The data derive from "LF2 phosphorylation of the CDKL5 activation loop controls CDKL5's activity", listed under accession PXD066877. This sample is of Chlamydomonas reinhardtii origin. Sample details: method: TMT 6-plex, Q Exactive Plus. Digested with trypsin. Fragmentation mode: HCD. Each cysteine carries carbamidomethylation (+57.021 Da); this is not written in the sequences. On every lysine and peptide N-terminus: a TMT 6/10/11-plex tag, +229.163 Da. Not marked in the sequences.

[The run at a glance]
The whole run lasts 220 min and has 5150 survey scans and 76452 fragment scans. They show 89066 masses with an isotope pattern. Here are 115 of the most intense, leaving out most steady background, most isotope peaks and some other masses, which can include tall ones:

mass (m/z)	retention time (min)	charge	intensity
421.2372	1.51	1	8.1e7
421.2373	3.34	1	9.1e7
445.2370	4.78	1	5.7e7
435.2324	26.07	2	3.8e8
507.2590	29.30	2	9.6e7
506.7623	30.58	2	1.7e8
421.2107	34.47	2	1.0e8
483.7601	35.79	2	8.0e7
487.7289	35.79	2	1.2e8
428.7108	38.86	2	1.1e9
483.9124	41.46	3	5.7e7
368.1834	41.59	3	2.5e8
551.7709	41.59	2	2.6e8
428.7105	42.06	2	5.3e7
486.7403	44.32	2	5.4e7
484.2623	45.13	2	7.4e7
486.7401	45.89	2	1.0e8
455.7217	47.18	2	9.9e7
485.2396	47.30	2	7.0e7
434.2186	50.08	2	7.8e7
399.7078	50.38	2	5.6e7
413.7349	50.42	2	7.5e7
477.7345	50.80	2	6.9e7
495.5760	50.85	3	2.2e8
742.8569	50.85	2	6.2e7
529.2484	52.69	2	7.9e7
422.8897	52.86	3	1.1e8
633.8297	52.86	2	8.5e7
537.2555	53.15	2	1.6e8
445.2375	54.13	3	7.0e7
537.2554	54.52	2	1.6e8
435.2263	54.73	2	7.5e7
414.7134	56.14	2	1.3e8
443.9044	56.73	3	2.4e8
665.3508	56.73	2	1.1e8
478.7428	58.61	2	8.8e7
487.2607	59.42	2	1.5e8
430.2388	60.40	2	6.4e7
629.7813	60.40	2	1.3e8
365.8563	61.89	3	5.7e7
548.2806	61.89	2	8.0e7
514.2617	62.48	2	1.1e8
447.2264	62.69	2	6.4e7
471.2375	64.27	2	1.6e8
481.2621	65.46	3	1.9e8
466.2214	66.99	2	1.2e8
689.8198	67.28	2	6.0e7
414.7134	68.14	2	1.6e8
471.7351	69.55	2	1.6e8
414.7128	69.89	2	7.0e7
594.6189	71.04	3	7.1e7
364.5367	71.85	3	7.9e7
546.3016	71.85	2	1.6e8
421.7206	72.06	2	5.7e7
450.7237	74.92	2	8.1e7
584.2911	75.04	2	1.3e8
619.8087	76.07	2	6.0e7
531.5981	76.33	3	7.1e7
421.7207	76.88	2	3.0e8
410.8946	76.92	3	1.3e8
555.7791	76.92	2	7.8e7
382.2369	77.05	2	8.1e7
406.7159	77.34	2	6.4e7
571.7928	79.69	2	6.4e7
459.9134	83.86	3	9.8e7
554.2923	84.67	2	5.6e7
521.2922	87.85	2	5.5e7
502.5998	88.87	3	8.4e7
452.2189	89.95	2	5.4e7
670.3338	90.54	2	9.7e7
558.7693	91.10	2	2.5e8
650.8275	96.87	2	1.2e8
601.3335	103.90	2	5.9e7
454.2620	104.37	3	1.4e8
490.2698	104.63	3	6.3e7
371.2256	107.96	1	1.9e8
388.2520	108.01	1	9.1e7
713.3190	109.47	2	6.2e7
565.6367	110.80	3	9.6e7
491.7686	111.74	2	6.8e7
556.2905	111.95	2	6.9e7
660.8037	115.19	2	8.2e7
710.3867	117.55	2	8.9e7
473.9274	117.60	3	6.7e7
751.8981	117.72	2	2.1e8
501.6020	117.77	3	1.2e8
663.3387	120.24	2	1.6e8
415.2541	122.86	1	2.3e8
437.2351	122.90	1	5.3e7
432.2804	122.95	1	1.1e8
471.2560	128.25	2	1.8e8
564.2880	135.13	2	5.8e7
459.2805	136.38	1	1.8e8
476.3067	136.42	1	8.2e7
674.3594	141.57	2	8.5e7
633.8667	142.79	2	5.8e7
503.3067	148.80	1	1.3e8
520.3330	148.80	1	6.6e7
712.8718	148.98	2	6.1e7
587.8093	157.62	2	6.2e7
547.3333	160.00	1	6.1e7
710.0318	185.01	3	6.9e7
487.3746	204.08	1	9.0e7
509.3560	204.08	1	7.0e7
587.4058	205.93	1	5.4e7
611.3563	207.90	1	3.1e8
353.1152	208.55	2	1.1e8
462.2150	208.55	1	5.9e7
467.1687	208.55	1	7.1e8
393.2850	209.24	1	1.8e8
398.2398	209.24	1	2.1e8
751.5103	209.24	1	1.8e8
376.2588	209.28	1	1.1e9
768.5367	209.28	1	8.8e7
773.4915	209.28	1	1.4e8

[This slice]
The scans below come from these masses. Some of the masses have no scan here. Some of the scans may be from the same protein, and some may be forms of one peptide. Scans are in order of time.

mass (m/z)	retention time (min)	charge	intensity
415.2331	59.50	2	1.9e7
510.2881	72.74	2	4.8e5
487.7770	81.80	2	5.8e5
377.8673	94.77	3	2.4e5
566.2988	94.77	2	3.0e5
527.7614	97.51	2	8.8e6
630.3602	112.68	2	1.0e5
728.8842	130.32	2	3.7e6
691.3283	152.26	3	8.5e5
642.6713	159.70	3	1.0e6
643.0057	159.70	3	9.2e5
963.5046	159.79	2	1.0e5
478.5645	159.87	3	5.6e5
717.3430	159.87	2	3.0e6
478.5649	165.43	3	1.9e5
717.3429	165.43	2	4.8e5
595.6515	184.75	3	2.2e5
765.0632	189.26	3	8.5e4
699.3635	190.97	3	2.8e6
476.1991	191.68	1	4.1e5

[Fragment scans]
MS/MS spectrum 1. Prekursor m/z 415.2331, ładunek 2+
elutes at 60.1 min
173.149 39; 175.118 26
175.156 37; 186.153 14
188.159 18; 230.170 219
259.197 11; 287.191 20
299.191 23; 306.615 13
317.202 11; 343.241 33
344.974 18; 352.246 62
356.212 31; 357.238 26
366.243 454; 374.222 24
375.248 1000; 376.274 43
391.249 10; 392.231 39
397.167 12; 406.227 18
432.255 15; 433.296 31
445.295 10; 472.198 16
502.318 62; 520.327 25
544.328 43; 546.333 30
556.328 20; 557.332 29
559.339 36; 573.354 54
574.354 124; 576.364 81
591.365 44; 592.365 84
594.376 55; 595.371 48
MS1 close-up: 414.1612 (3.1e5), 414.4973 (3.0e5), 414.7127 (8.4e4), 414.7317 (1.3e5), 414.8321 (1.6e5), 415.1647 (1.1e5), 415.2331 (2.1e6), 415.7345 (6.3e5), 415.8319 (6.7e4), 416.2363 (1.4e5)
Explained peaks: no assignments
Interpretation: not identified

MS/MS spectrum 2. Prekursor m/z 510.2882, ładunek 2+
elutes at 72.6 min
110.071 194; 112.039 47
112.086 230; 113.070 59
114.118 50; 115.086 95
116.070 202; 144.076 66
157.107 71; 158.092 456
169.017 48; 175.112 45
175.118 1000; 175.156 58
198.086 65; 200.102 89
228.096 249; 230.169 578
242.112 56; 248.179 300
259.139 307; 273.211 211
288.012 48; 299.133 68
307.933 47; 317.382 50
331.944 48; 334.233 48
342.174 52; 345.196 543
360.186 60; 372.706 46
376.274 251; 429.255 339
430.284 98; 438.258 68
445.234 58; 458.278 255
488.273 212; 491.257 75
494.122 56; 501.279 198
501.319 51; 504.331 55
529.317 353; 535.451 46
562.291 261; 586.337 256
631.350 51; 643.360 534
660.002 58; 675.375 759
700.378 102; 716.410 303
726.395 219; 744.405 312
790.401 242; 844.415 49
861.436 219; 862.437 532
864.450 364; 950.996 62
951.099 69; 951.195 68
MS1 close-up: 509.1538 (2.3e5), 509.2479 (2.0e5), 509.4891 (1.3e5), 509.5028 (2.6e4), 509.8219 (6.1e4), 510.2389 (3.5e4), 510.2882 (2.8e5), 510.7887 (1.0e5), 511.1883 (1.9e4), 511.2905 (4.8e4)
Explained peaks: 112.086 immonium R-NH3 | 157.107 y1-H2O | 158.092 y1-NH3 | 175.118 y1 | 230.169 cleaved tag | 259.139 y2-NH3 | 345.196 b1 | 360.186 y3-NH3 | 430.284 a2 | 458.278 b2 | 491.257 y5 | 501.279 prec-H2O^2+ | 501.319 a3 | 529.317 b3 | 562.291 y6 | 586.337 b4 | 643.360 b5 | 675.375 y7 | 716.410 a6 | 726.395 b6-H2O | 744.405 b6
Interpretation: DLAGGTTR (firm, 99%)
Protein: Flagellar associated protein (CHLRE_03g199500v5, A0A2K3DZI2)

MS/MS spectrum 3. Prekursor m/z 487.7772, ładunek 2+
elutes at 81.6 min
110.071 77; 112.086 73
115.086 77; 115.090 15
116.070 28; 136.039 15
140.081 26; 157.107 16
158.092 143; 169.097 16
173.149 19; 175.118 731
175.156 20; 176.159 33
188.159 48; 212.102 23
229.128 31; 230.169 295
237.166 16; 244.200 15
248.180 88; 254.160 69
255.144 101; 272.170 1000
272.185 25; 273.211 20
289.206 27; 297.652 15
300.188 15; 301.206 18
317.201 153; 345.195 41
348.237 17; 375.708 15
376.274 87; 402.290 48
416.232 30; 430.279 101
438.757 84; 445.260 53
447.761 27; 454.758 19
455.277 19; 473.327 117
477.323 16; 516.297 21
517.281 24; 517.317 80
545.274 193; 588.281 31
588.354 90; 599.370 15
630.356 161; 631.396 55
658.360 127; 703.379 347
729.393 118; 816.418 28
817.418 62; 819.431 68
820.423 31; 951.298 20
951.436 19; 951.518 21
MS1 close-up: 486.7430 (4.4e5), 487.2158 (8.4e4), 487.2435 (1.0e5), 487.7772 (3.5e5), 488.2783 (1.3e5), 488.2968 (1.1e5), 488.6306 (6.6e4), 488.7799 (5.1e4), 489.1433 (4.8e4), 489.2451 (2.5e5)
Explained peaks: 112.086 immonium R-NH3 | 157.107 y1-H2O | 158.092 y1-NH3 | 175.118 y1 | 230.169 cleaved tag | 254.160 y2-H2O | 255.144 y2-NH3 | 272.170 y2 | 289.206 a1 | 317.201 b1 | 402.290 a2 | 517.317 b3 | 588.354 b4 | 703.379 b5
Interpretation: SISADPR (good, 85%); alternatively anything else (speculative, 15%)
Protein: Flagellar associated protein (CHLRE_03g199500v5, A0A2K3DZI2)

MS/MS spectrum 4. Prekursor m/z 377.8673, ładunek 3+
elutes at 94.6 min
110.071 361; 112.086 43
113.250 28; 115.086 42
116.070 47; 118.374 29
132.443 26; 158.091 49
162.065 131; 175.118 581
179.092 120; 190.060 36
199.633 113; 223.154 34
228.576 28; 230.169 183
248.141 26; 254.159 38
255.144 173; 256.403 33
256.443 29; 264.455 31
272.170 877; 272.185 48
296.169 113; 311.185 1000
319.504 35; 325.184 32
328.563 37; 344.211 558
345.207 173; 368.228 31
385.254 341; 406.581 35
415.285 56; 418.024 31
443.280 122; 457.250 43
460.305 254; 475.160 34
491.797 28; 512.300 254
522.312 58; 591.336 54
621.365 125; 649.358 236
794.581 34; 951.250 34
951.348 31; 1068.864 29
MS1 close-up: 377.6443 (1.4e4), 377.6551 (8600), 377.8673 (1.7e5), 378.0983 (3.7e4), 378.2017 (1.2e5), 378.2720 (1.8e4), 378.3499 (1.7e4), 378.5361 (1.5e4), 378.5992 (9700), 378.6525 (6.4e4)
Explained peaks: 110.071 immonium H | 112.086 immonium R-NH3 | 158.091 y1-NH3 | 175.118 y1 | 230.169 cleaved tag | 254.159 y2-H2O | 255.144 y2-NH3 | 272.170 y2 | 296.169 y5-H3PO4^2+ | 325.184 b4-H3PO4^2+ | 344.211 b1 | 345.207 prec-H3PO4^3+ | 368.228 y3-NH3 | 385.254 y3 | 415.285 a2 | 443.280 b2 | 512.300 b3-H3PO4 | 522.312 y4 | 591.336 y5-H3PO4 | 649.358 b4-H3PO4
Interpretation: NVS[Phospho]HIPR (firm, 99%)
Protein: Flagellar associated protein (CHLRE_03g199500v5, A0A2K3DZI2)

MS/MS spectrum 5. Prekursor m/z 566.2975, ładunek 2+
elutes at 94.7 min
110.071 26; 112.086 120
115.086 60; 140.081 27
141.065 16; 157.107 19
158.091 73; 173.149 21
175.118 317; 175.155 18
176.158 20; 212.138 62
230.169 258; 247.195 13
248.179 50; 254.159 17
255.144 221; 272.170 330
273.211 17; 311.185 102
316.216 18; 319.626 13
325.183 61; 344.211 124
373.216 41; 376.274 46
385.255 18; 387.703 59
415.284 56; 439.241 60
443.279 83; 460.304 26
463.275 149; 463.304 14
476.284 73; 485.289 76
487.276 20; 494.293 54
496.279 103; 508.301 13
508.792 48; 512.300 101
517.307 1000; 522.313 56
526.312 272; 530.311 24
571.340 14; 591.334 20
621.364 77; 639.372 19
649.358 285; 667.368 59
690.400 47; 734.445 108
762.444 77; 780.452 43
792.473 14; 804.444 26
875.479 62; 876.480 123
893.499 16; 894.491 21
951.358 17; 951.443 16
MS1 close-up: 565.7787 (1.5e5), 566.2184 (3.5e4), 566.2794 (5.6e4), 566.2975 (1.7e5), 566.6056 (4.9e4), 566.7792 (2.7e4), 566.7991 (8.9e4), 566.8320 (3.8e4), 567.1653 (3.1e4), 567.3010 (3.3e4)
The same neutral mass as scan 4, at another charge and at about the same time. The peaks in common include scan 4's b1, b2, y1, y2, y3 and y4.
Explained peaks: 110.071 immonium H | 112.086 immonium R-NH3 | 157.107 y1-H2O | 158.091 y1-NH3 | 175.118 y1 | 230.169 cleaved tag | 254.159 y2-H2O | 255.144 y2-NH3 | 272.170 y2 | 316.216 a1 | 325.183 b4-H3PO4^2+ | 344.211 b1 | 385.255 y3 | 415.284 a2 | 443.279 b2 | 512.300 b3-H3PO4 | 517.307 prec-H3PO4^2+ | 522.313 y4 | 591.334 y5-H3PO4 | 649.358 b4-H3PO4 | 690.400 y6-H3PO4 | 762.444 b5-H3PO4
Interpretation: NVS[Phospho]HIPR (firm, 99%)
Protein: Flagellar associated protein (CHLRE_03g199500v5, A0A2K3DZI2)

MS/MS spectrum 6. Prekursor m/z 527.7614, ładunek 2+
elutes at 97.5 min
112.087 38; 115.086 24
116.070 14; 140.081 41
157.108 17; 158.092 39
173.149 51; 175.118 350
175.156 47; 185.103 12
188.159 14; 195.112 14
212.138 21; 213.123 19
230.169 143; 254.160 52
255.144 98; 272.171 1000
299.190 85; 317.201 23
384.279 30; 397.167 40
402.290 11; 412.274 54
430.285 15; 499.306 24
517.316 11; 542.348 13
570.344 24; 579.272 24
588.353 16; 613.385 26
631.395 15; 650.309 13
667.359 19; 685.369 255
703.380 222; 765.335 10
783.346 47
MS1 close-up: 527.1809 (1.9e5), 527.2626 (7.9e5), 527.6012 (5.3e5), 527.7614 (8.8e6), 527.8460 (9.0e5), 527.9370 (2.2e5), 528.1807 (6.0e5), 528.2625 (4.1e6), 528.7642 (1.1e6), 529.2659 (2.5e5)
Relative to scan 3, the neutral mass is about 79.97 Da heavier. Shared peaks include that scan's y1 and y2. Moved by the same mass: that scan's b1 to 397.167, b5 to 783.346.
Explained peaks: 112.087 immonium R-NH3 | 157.108 y1-H2O | 158.092 y1-NH3 | 175.118 y1 | 230.169 cleaved tag | 254.160 y2-H2O | 255.144 y2-NH3 | 272.171 y2 | 397.167 b1 | 412.274 b2-H3PO4 | 499.306 b3-H3PO4 | 570.344 b4-H3PO4 | 579.272 b3-H2O | 650.309 b4-H2O | 685.369 b5-H3PO4 | 765.335 b5-H2O | 783.346 b5
Interpretation: S[Phospho]ISADPR (tentative, 50%); alternatively SIS[Phospho]ADPR (tentative, 45%)
The doubt is over which residue is modified.
Protein: Flagellar associated protein (CHLRE_03g199500v5, A0A2K3DZI2)

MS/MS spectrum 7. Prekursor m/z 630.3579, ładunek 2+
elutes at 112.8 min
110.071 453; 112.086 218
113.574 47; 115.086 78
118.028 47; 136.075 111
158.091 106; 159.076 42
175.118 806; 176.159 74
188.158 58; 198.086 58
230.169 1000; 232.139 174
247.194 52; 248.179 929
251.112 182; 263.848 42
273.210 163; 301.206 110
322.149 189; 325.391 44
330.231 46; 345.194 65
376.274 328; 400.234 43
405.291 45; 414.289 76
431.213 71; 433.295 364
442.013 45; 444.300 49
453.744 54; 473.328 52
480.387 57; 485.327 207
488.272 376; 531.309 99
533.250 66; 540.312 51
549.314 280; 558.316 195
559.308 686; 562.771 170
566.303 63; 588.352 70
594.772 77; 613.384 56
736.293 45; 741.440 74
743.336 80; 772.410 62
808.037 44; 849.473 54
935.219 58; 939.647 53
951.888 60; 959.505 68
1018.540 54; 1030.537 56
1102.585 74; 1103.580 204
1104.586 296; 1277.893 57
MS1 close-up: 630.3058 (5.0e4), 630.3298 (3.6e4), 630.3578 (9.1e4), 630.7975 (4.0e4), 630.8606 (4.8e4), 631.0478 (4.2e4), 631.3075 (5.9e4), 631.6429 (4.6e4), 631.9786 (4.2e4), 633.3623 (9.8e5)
Explained peaks: 112.086 immonium R-NH3 | 158.091 y1-NH3 | 175.118 y1 | 230.169 cleaved tag | 273.210 a1 | 301.206 b1 | 414.289 b2 | 485.327 b3 | 613.384 b4 | 741.440 b5 | 959.505 y8
Interpretation: ALAQQCLAR (firm, 98%)
Protein: Uncharacterized protein (CHLRE_18g748297v5, A0A2K3CNH2)

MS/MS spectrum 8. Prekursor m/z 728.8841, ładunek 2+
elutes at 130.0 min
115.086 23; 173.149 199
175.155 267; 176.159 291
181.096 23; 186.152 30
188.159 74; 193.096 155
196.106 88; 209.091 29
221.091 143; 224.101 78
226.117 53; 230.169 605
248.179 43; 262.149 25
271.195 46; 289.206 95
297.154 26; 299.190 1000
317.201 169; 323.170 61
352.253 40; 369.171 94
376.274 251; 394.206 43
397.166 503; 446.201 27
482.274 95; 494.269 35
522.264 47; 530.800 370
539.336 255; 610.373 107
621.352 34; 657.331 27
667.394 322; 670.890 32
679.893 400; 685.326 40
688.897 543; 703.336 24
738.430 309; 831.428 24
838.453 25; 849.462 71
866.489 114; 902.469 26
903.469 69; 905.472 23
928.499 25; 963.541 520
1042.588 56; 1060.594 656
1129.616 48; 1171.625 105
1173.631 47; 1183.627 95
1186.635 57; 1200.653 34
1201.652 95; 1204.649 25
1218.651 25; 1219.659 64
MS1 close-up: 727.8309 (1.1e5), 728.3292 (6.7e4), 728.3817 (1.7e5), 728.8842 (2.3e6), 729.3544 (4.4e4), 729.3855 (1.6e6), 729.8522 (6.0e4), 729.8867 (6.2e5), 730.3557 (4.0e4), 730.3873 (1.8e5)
Explained peaks: no assignments
Interpretation: none found

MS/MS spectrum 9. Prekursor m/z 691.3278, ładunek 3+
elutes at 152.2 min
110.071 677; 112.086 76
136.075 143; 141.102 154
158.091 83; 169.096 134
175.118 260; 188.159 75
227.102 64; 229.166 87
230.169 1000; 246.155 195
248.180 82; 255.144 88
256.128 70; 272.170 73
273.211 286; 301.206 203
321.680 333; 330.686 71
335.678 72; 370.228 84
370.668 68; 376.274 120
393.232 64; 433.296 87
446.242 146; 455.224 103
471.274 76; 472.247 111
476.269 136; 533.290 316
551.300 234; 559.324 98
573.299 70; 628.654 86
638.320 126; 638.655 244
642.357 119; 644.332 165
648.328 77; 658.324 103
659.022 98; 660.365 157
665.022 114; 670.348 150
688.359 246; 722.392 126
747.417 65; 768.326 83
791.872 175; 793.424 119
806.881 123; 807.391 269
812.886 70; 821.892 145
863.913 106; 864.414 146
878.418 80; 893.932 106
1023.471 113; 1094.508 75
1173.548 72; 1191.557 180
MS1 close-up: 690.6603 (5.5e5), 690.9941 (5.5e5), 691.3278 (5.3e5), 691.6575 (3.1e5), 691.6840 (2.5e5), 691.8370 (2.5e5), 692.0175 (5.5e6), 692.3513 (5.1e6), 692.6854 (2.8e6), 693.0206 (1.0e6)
Explained peaks: 110.071 immonium H | 112.086 immonium R-NH3 | 136.075 immonium Y | 158.091 y1-NH3 | 175.118 y1 | 230.169 cleaved tag | 246.155 y2 | 256.128 internal PAS | 335.678 b4-H3PO4^2+ | 393.232 b1 | 455.224 y4-NH3 | 472.247 y4 | 476.269 b2-H3PO4 | 533.290 b3-H3PO4 | 573.299 y5 | 644.332 y6 | 670.348 b4-H3PO4 | 768.326 b4 | 807.391 y7 | 1023.471 y9 | 1094.508 y10 | 1173.548 y11-H2O | 1191.557 y11
Interpretation: YT[Phospho]GHIPASEYATPEAR (firm, 99%)
Protein: Flagellar associated protein (CHLRE_03g199500v5, A0A2K3DZI2)

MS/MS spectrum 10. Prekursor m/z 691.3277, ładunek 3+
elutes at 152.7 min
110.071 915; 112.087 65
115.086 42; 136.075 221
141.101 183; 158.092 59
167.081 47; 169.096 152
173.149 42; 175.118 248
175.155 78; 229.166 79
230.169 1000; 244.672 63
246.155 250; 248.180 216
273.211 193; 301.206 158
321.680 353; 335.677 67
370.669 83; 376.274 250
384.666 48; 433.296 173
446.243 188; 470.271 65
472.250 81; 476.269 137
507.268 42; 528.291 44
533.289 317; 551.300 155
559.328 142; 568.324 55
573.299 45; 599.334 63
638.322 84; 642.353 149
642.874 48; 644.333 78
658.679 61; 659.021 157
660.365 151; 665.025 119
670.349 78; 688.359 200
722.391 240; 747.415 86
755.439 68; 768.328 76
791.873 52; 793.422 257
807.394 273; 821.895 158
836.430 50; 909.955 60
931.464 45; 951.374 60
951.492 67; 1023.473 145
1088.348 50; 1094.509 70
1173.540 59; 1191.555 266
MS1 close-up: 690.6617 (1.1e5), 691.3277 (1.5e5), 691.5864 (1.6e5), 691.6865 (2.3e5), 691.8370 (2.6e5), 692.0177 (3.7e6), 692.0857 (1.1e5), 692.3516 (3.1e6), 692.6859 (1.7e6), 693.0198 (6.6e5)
The same precursor as scan 9. Recurring here: that scan's y2, y4, y5, y6, y7, y9, y10 and y11.
Explained peaks: 110.071 immonium H | 112.087 immonium R-NH3 | 136.075 immonium Y | 158.092 y1-NH3 | 175.118 y1 | 230.169 cleaved tag | 246.155 y2 | 335.677 b4-H3PO4^2+ | 384.666 b4^2+ | 472.250 y4 | 476.269 b2-H3PO4 | 533.289 b3-H3PO4 | 573.299 y5 | 644.333 y6 | 670.349 b4-H3PO4 | 768.328 b4 | 807.394 y7 | 1023.473 y9 | 1094.509 y10 | 1173.540 y11-H2O | 1191.555 y11
Interpretation: YT[Phospho]GHIPASEYATPEAR (firm, 99%)
Protein: Flagellar associated protein (CHLRE_03g199500v5, A0A2K3DZI2)

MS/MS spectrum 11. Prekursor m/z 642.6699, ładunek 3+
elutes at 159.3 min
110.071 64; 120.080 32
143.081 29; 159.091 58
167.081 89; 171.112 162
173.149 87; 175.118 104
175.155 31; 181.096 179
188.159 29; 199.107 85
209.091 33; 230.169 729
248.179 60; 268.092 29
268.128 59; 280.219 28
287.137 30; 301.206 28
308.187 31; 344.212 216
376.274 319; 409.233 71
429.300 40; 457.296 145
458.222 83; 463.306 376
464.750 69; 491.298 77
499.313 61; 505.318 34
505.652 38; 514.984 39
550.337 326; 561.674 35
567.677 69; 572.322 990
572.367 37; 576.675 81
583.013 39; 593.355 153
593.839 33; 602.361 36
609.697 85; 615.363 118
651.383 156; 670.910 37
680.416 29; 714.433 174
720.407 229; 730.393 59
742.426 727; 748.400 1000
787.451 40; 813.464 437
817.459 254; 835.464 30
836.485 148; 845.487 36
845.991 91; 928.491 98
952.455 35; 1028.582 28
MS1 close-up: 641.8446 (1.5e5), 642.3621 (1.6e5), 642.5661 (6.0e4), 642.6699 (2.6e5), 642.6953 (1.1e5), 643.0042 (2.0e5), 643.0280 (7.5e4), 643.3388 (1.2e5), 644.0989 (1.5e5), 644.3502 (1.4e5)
Explained peaks: 171.112 internal AV | 181.096 internal PT-H2O | 199.107 internal PT | 230.169 cleaved tag | 344.212 b1 | 376.274 y1 | 409.233 y6-H3PO4^2+ | 429.300 a2 | 457.296 b2 | 458.222 y6^2+ | 463.306 y2 | 550.337 y3 | 572.322 b3 | 651.383 y4 | 714.433 a5 | 720.407 y5-H3PO4 | 742.426 b5 | 813.464 b6 | 817.459 y6-H3PO4
Interpretation: NLDAVAPTPS[Phospho]TSSK (good, 95%)
Protein: Nuclear gene (Q39605)

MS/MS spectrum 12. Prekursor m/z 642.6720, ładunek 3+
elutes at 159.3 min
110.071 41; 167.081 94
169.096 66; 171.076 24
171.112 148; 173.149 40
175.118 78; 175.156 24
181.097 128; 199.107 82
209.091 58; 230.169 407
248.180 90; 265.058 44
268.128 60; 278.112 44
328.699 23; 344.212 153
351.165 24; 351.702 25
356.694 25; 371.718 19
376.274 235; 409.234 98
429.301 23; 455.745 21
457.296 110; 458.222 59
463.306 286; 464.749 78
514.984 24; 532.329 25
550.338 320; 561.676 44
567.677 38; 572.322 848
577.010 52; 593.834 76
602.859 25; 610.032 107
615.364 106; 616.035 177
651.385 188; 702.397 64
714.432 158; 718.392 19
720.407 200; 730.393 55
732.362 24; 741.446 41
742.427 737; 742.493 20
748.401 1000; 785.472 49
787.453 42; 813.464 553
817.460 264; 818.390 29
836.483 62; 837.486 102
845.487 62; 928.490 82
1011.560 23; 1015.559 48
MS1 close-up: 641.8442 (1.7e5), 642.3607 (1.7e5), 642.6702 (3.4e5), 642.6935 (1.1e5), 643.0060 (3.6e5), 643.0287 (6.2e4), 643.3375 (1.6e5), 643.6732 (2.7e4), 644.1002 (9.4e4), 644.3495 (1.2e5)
Same precursor as scan 11 and at about the same time. Recurring here: that scan's b3, b5, b6, y1, y2, y3, y4 and y6^2+.
Explained peaks: 169.096 internal AP | 171.112 internal AV | 181.097 internal PT-H2O | 199.107 internal PT | 230.169 cleaved tag | 265.058 internal PS[Phospho] | 344.212 b1 | 376.274 y1 | 409.234 y6-H3PO4^2+ | 429.301 a2 | 457.296 b2 | 458.222 y6^2+ | 463.306 y2 | 532.329 y3-H2O | 550.338 y3 | 572.322 b3 | 651.385 y4 | 714.432 a5 | 720.407 y5-H3PO4 | 742.427 b5 | 785.472 a6 | 813.464 b6 | 817.460 y6-H3PO4 | 818.390 y5 | 1011.560 b8 | 1015.559 y8-H3PO4
Interpretation: NLDAVAPTPS[Phospho]TSSK (firm, 98%)
Protein: Nuclear gene (Q39605)

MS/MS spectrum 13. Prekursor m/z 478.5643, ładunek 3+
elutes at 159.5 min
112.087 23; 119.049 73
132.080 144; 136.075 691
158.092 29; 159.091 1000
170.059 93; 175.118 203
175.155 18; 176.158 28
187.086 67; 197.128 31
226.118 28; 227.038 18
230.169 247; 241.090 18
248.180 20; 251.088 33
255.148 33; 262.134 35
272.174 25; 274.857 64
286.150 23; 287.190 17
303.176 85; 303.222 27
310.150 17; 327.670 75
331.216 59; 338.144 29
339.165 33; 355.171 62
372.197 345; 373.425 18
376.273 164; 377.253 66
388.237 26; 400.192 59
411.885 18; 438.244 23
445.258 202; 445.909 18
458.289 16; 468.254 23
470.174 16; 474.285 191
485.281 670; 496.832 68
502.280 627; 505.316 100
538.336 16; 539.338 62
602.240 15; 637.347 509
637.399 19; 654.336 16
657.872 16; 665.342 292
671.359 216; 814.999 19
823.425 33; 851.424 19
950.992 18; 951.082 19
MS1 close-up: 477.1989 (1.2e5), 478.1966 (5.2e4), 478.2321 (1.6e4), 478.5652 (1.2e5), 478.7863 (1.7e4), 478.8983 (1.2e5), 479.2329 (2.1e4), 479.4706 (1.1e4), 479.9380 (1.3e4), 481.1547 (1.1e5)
Explained peaks: 112.087 immonium R-NH3 | 136.075 immonium Y | 158.092 y1-NH3 | 159.091 immonium W | 175.118 y1 | 230.169 cleaved tag | 286.150 y2-NH3 | 303.176 y2 | 303.222 a1 | 331.216 b1 | 372.197 y3-H3PO4 | 388.237 b2 | 445.258 b3 | 470.174 y3 | 474.285 a4 | 485.281 y4-H3PO4 | 502.280 b4 | 637.347 a5 | 665.342 b5 | 671.359 y5-H3PO4 | 823.425 a6 | 851.424 b6
Interpretation: TGGGYWIS[Phospho]QR (firm, 99%)
Protein: Flagellar associated protein (CHLRE_03g199500v5, A0A2K3DZI2)

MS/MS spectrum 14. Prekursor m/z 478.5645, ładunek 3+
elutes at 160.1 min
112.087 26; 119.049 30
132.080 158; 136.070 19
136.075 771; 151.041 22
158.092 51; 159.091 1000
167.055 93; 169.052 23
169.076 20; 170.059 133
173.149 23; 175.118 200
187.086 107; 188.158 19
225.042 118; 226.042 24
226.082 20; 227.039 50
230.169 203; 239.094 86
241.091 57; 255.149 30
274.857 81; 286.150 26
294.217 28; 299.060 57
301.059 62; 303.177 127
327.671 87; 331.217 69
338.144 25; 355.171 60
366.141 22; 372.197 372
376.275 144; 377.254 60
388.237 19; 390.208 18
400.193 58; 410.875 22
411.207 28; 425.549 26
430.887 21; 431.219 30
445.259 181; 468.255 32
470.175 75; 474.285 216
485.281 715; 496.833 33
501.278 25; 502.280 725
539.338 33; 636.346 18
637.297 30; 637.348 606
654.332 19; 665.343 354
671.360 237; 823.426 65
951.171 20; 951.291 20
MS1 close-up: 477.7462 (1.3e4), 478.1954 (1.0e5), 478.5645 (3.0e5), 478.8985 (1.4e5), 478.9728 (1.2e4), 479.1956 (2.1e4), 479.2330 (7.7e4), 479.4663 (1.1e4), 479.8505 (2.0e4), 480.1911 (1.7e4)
The same precursor as scan 13. Shared peaks include scan 13's b1, b2, b3, b4, b5, y1, y2 and y3.
Explained peaks: 112.087 immonium R-NH3 | 136.075 immonium Y | 158.092 y1-NH3 | 159.091 immonium W | 175.118 y1 | 230.169 cleaved tag | 286.150 y2-NH3 | 303.177 y2 | 331.217 b1 | 372.197 y3-H3PO4 | 388.237 b2 | 445.259 b3 | 470.175 y3 | 474.285 a4 | 485.281 y4-H3PO4 | 502.280 b4 | 637.348 a5 | 665.343 b5 | 671.360 y5-H3PO4
Interpretation: TGGGYWIS[Phospho]QR (firm, 99%)
Protein: Flagellar associated protein (CHLRE_03g199500v5, A0A2K3DZI2)

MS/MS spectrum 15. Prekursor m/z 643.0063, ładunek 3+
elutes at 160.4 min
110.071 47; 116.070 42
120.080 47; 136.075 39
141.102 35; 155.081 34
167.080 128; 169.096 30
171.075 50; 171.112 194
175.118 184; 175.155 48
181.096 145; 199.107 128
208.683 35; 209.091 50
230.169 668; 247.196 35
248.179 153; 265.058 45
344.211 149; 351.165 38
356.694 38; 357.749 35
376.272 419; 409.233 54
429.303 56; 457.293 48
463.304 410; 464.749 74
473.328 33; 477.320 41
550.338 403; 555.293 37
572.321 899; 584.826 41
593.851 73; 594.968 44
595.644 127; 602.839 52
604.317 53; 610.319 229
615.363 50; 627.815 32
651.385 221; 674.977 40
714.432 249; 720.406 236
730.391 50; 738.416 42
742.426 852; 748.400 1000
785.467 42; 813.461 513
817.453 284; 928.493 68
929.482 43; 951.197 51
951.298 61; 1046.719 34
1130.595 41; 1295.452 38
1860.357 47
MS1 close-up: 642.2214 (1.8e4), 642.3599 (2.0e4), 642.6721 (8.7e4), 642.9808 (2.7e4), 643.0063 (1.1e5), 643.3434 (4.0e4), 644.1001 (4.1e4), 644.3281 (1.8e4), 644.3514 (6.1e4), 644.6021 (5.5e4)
Explained peaks: 141.102 internal AP-CO | 169.096 internal AP | 171.112 internal AV | 181.096 internal PT-H2O | 199.107 internal PT | 230.169 cleaved tag | 265.058 internal PS[Phospho] | 344.211 b1 | 376.272 y1 | 409.233 y6-H3PO4^2+ | 429.303 a2 | 457.293 b2 | 463.304 y2 | 550.338 y3 | 555.293 b3-NH3 | 572.321 b3 | 651.385 y4 | 714.432 a5 | 720.406 y5-H3PO4 | 742.426 b5 | 785.467 a6 | 813.461 b6 | 817.453 y6-H3PO4
Interpretation: NLDAVAPTPS[Phospho]TSSK selected as M+1 (tentative, 60%); alternatively NLDAVAPT[Phospho]PSTSSK selected as M+1 (tentative, 40%)
The doubt is over which residue is modified.
Protein: Nuclear gene (Q39605)

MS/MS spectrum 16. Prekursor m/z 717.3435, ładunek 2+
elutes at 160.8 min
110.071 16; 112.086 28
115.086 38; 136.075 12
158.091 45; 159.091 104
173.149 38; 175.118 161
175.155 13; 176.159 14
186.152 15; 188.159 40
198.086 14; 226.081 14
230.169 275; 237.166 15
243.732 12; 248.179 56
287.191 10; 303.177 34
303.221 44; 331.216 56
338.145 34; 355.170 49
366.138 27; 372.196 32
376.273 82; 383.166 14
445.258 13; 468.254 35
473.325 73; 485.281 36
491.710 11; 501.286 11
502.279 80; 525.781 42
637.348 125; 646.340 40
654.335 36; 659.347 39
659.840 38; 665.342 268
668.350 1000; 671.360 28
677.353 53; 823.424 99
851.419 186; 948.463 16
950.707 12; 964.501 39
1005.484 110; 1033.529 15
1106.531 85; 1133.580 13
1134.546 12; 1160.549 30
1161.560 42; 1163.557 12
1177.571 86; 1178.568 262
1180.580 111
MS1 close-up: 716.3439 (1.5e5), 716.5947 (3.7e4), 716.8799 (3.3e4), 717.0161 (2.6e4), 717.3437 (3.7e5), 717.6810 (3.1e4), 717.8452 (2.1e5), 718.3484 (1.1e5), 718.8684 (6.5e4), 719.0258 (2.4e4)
Same neutral mass as scan 14, in a different charge state. Shared peaks include that scan's b1, b3, b4, b5, y1 and y2.
Explained peaks: 112.086 immonium R-NH3 | 136.075 immonium Y | 158.091 y1-NH3 | 159.091 immonium W | 175.118 y1 | 230.169 cleaved tag | 303.177 y2 | 303.221 a1 | 331.216 b1 | 372.196 y3-H3PO4 | 445.258 b3 | 485.281 y4-H3PO4 | 502.279 b4 | 637.348 a5 | 665.342 b5 | 668.350 prec-H3PO4^2+ | 671.360 y5-H3PO4 | 823.424 a6 | 851.419 b6 | 948.463 y8-H3PO4 | 964.501 b7 | 1005.484 y9-H3PO4 | 1033.529 b8-H3PO4
Interpretation: TGGGYWIS[Phospho]QR (firm, 99%)
Protein: Flagellar associated protein (CHLRE_03g199500v5, A0A2K3DZI2)

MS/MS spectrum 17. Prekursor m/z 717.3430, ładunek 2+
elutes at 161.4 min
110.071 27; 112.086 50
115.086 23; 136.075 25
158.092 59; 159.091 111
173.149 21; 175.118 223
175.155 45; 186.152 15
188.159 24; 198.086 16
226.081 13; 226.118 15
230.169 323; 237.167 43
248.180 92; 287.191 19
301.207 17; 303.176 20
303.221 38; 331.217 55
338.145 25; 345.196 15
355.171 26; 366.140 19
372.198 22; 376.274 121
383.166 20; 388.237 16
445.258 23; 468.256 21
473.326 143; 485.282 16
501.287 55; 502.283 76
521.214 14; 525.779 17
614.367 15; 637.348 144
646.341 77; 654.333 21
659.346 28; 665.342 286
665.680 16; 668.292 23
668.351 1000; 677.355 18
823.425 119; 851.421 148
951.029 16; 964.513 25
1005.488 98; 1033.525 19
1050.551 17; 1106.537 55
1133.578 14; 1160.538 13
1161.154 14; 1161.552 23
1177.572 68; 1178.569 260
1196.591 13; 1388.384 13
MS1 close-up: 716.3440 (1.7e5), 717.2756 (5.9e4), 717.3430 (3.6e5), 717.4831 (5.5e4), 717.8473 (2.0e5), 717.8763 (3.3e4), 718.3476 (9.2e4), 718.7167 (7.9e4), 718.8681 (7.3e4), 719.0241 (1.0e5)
The same neutral mass as scan 14, in a different charge state. Shared peaks include that scan's b1, b2, b3, b4, b5, y1 and y2.
Explained peaks: 112.086 immonium R-NH3 | 136.075 immonium Y | 158.092 y1-NH3 | 159.091 immonium W | 175.118 y1 | 230.169 cleaved tag | 303.176 y2 | 303.221 a1 | 331.217 b1 | 372.198 y3-H3PO4 | 388.237 b2 | 445.258 b3 | 485.282 y4-H3PO4 | 502.283 b4 | 637.348 a5 | 665.342 b5 | 668.351 prec-H3PO4^2+ | 823.425 a6 | 851.421 b6 | 964.513 b7 | 1005.488 y9-H3PO4 | 1033.525 b8-H3PO4
Interpretation: TGGGYWIS[Phospho]QR (firm, 99%)
Protein: Flagellar associated protein (CHLRE_03g199500v5, A0A2K3DZI2)

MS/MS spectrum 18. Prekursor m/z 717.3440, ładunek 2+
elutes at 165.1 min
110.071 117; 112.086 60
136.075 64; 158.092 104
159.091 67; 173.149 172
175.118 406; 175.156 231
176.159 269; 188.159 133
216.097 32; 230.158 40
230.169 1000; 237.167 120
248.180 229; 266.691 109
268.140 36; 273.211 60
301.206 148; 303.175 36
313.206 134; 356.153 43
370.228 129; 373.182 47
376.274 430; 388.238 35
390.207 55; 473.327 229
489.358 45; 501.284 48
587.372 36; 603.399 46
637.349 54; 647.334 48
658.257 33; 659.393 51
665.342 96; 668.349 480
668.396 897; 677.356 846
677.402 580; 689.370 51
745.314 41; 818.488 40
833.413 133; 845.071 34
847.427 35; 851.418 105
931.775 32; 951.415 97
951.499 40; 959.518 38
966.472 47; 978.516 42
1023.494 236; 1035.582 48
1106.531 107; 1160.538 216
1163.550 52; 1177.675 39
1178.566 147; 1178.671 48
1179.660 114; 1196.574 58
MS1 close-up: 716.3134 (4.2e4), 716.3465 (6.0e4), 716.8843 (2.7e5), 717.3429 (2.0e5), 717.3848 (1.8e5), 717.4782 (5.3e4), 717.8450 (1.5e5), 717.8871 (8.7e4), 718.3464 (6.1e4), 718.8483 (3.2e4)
Explained peaks: 112.086 immonium R-NH3 | 136.075 immonium Y | 158.092 y1-NH3 | 159.091 immonium W | 175.118 y1 | 230.169 cleaved tag | 303.175 y2 | 370.228 b2-H3PO4 | 373.182 y3-NH3 | 390.207 y3 | 647.334 b5-H3PO4 | 668.349 prec-H3PO4^2+ | 689.370 y5 | 745.314 b5 | 833.413 b6-H3PO4 | 966.472 y8 | 1023.494 y9
Interpretation: T[Phospho]GGGYWISQR (firm, 99%)
Protein: Flagellar associated protein (CHLRE_03g199500v5, A0A2K3DZI2)

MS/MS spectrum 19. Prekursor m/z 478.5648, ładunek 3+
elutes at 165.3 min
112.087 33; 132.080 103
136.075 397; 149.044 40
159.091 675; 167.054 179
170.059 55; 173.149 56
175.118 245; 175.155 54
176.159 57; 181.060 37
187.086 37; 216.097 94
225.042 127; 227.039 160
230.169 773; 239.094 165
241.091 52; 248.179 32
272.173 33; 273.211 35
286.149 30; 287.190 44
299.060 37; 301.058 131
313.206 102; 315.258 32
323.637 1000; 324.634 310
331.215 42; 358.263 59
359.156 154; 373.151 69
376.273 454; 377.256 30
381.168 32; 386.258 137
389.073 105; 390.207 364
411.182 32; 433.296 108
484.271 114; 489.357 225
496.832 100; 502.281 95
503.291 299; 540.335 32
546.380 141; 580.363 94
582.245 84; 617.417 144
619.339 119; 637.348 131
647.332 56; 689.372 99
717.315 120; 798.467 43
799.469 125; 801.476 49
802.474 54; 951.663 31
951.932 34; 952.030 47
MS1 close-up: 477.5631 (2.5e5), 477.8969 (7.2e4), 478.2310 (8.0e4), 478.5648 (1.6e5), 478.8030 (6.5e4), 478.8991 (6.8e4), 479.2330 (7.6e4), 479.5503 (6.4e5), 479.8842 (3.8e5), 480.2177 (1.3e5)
The same neutral mass as scan 18, at another charge and at about the same time. Recurring here: that scan's y1, y3 and y5.
Explained peaks: 112.087 immonium R-NH3 | 136.075 immonium Y | 159.091 immonium W | 175.118 y1 | 230.169 cleaved tag | 286.149 y2-NH3 | 390.207 y3 | 411.182 b1 | 484.271 b4-H3PO4 | 503.291 y4 | 582.245 b4 | 647.332 b5-H3PO4 | 689.372 y5
Interpretation: T[Phospho]GGGYWISQR (tentative, 55%); alternatively TGGGY[Phospho]WISQR (tentative, 40%)
The doubt is over which residue is modified.
Protein: Flagellar associated protein (CHLRE_03g199500v5, A0A2K3DZI2)

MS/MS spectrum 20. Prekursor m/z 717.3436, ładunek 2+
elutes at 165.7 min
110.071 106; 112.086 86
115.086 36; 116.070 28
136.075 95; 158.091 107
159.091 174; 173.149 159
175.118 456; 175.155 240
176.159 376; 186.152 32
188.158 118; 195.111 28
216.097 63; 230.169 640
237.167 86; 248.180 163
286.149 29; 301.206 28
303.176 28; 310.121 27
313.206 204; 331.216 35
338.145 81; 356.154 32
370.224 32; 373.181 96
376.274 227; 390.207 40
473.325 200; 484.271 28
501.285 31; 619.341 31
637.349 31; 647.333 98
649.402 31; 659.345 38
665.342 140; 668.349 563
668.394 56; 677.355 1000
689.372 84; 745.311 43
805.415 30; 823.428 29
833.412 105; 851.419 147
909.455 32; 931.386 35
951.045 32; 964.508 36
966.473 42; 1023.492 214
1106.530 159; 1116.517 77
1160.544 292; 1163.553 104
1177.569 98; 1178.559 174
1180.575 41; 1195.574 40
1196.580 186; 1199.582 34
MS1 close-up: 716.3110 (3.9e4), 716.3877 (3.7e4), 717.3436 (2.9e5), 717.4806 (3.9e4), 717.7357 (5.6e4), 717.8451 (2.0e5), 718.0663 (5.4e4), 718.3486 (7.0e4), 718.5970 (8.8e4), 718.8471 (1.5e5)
The same precursor as scan 18. Recurring here: scan 18's b5, y1, y2, y3, y5, y8 and y9.
Explained peaks: 112.086 immonium R-NH3 | 136.075 immonium Y | 158.091 y1-NH3 | 159.091 immonium W | 175.118 y1 | 230.169 cleaved tag | 286.149 y2-NH3 | 303.176 y2 | 370.224 b2-H3PO4 | 373.181 y3-NH3 | 390.207 y3 | 484.271 b4-H3PO4 | 647.333 b5-H3PO4 | 668.349 prec-H3PO4^2+ | 689.372 y5 | 745.311 b5 | 833.412 b6-H3PO4 | 909.455 y7 | 931.386 b6 | 966.473 y8 | 1023.492 y9
Interpretation: T[Phospho]GGGYWISQR (firm, 99%)
Protein: Flagellar associated protein (CHLRE_03g199500v5, A0A2K3DZI2)

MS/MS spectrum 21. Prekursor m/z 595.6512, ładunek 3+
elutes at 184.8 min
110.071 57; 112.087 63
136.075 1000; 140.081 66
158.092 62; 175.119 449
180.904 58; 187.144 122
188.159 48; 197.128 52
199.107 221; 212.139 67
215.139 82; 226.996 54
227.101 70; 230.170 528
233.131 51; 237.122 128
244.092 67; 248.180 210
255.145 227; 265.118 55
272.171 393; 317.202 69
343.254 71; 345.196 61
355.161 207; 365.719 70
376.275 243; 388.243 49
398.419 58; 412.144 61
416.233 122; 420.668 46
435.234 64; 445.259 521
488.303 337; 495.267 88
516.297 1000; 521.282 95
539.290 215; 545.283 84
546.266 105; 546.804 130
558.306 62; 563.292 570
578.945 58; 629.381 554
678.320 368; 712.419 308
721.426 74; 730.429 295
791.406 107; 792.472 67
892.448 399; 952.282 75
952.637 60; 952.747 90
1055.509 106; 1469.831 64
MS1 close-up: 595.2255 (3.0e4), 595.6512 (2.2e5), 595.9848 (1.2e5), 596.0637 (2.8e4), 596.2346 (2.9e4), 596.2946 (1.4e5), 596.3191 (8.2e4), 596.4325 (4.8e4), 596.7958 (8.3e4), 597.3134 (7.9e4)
Explained peaks: 112.087 immonium R-NH3 | 136.075 immonium Y | 158.092 y1-NH3 | 175.119 y1 | 187.144 internal LT-CO | 197.128 internal LT-H2O | 215.139 internal LT | 230.170 cleaved tag | 237.122 internal TY-CO | 244.092 internal DQ | 255.145 y2-NH3 | 265.118 internal TY | 272.171 y2 | 317.202 b1 | 435.234 y3 | 445.259 b2 | 488.303 a3 | 516.297 b3 | 545.283 y4-H2O | 546.266 y4-NH3 | 563.292 y4 | 629.381 b4 | 678.320 y5 | 712.419 b5-H2O | 730.429 b5 | 791.406 y6 | 892.448 y7 | 1055.509 y8
Interpretation: SQALTYTLDQYPR (firm, 99%)
Protein: Flagellar associated protein (CHLRE_03g199500v5, A0A2K3DZI2)

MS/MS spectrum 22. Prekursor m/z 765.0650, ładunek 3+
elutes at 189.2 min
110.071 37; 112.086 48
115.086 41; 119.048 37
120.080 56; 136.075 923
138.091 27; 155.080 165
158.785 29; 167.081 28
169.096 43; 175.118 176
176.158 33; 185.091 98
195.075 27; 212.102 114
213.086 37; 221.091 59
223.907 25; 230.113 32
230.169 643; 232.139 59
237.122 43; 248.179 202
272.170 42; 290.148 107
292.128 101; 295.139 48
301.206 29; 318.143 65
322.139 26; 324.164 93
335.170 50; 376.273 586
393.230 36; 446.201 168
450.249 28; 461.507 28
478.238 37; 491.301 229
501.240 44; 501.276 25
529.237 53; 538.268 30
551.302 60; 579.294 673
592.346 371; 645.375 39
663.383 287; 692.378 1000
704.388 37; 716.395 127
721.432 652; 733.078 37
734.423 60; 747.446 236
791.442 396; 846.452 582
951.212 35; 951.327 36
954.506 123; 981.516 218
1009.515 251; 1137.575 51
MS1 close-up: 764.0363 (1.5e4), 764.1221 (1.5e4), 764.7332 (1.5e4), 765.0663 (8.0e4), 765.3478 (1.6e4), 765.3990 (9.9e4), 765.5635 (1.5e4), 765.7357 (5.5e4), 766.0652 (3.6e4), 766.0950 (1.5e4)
Explained peaks: 136.075 immonium Y | 155.080 internal PG | 212.102 internal QT-H2O | 221.091 internal GY | 230.113 internal QT | 230.169 cleaved tag | 292.128 internal YQ | 318.143 internal PGY | 322.139 internal TYG | 376.273 y1 | 393.230 b1 | 446.201 internal PGYQ | 450.249 b2 | 491.301 y2 | 551.302 a3 | 579.294 b3 | 592.346 y3 | 645.375 y4-H2O | 663.383 y4 | 692.378 b4 | 734.423 y5 | 791.442 y6 | 846.452 b6 | 954.506 y7 | 981.516 a7 | 1009.515 b7 | 1137.575 b8
Interpretation: YGELPGYQTTYGAATDK (firm, 99%)
Protein: Flagellar associated protein (CHLRE_03g199500v5, A0A2K3DZI2)

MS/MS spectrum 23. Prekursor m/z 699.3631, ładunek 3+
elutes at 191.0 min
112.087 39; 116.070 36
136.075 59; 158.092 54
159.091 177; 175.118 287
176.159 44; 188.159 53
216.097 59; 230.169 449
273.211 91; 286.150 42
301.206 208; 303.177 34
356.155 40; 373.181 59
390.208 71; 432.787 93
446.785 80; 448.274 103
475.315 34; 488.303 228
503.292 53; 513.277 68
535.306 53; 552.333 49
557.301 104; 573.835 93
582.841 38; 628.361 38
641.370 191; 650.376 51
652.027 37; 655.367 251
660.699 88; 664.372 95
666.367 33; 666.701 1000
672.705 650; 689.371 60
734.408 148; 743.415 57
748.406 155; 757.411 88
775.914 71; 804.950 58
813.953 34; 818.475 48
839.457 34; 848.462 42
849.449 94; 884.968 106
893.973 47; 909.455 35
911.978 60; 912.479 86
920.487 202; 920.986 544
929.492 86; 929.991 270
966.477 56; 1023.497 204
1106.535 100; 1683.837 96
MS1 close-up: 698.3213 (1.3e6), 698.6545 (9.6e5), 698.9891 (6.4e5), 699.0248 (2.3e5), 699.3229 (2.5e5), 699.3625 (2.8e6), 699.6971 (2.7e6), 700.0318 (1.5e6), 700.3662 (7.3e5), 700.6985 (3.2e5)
Compared with scan 18, this peptide measures about 662.39 Da heavier. Recurring here: scan 18's y1, y2, y3, y5, y8 and y9.
Explained peaks: 112.087 immonium R-NH3 | 136.075 immonium Y | 158.092 y1-NH3 | 159.091 immonium W | 175.118 y1 | 216.097 internal SQ | 230.169 cleaved tag | 273.211 a1 | 286.150 y2-NH3 | 301.206 b1 | 303.177 y2 | 373.181 y3-NH3 | 390.208 y3 | 446.785 b4^2+ | 448.274 b2 | 488.303 b5-H3PO4^2+ | 503.292 y4 | 535.306 b3 | 573.835 b8-H3PO4^2+ | 655.367 b9-H3PO4^2+ | 666.701 prec-H3PO4^3+ | 689.371 y5 | 748.406 b10-H3PO4^2+ | 775.914 y12-H3PO4^2+ | 804.950 b11-H3PO4^2+ | 848.462 b12-H3PO4^2+ | 849.449 y13-H3PO4^2+ | 909.455 y7 | 966.477 y8 | 1023.497 y9 | 1106.535 y10-H3PO4
Interpretation: AFSKT[Phospho]GGGYWISQR (firm, 99%)
Protein: Flagellar associated protein (CHLRE_03g199500v5, A0A2K3DZI2)

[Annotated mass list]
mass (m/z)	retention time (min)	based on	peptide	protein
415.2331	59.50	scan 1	unknown	-
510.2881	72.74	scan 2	DLAGGTTR	Flagellar associated protein (A0A2K3DZI2)
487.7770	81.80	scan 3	SISADPR	Flagellar associated protein (A0A2K3DZI2)
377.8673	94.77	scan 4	NVS[Phospho]HIPR	Flagellar associated protein (A0A2K3DZI2)
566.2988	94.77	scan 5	NVS[Phospho]HIPR	Flagellar associated protein (A0A2K3DZI2)
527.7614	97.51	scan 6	S[Phospho]ISADPR (site uncertain)	Flagellar associated protein (A0A2K3DZI2)
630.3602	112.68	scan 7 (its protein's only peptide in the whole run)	ALAQQCLAR	Uncharacterized protein (A0A2K3CNH2) (rests on one peptide)
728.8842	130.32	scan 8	unknown	-
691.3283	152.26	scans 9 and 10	YT[Phospho]GHIPASEYATPEAR	Flagellar associated protein (A0A2K3DZI2)
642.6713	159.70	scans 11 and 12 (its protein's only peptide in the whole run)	NLDAVAPTPS[Phospho]TSSK	Nuclear gene (Q39605) (rests on one peptide)
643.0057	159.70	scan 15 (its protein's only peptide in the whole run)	NLDAVAPTPS[Phospho]TSSK selected as M+1 (site uncertain)	Nuclear gene (Q39605) (rests on one peptide)
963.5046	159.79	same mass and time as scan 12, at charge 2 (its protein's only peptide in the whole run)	NLDAVAPTPS[Phospho]TSSK	Nuclear gene (Q39605) (rests on one peptide)
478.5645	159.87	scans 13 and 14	TGGGYWIS[Phospho]QR	Flagellar associated protein (A0A2K3DZI2)
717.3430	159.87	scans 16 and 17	TGGGYWIS[Phospho]QR	Flagellar associated protein (A0A2K3DZI2)
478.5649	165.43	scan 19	T[Phospho]GGGYWISQR (site uncertain)	Flagellar associated protein (A0A2K3DZI2)
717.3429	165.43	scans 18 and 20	T[Phospho]GGGYWISQR	Flagellar associated protein (A0A2K3DZI2)
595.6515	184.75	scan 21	SQALTYTLDQYPR	Flagellar associated protein (A0A2K3DZI2)
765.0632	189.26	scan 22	YGELPGYQTTYGAATDK	Flagellar associated protein (A0A2K3DZI2)
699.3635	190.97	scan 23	AFSKT[Phospho]GGGYWISQR	Flagellar associated protein (A0A2K3DZI2)
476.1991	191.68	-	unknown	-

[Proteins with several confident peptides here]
- Scans 2, 3, 4, 5, 6, 9, 10, 13, 14, 16, 17, 18, 19, 20, 21, 22 and 23: 8 peptides of Flagellar associated protein (CHLRE_03g199500v5, A0A2K3DZI2). These scans cover residues 84-97, 151-157, 217-233, 307-337 and 351-363 of its 483 residues.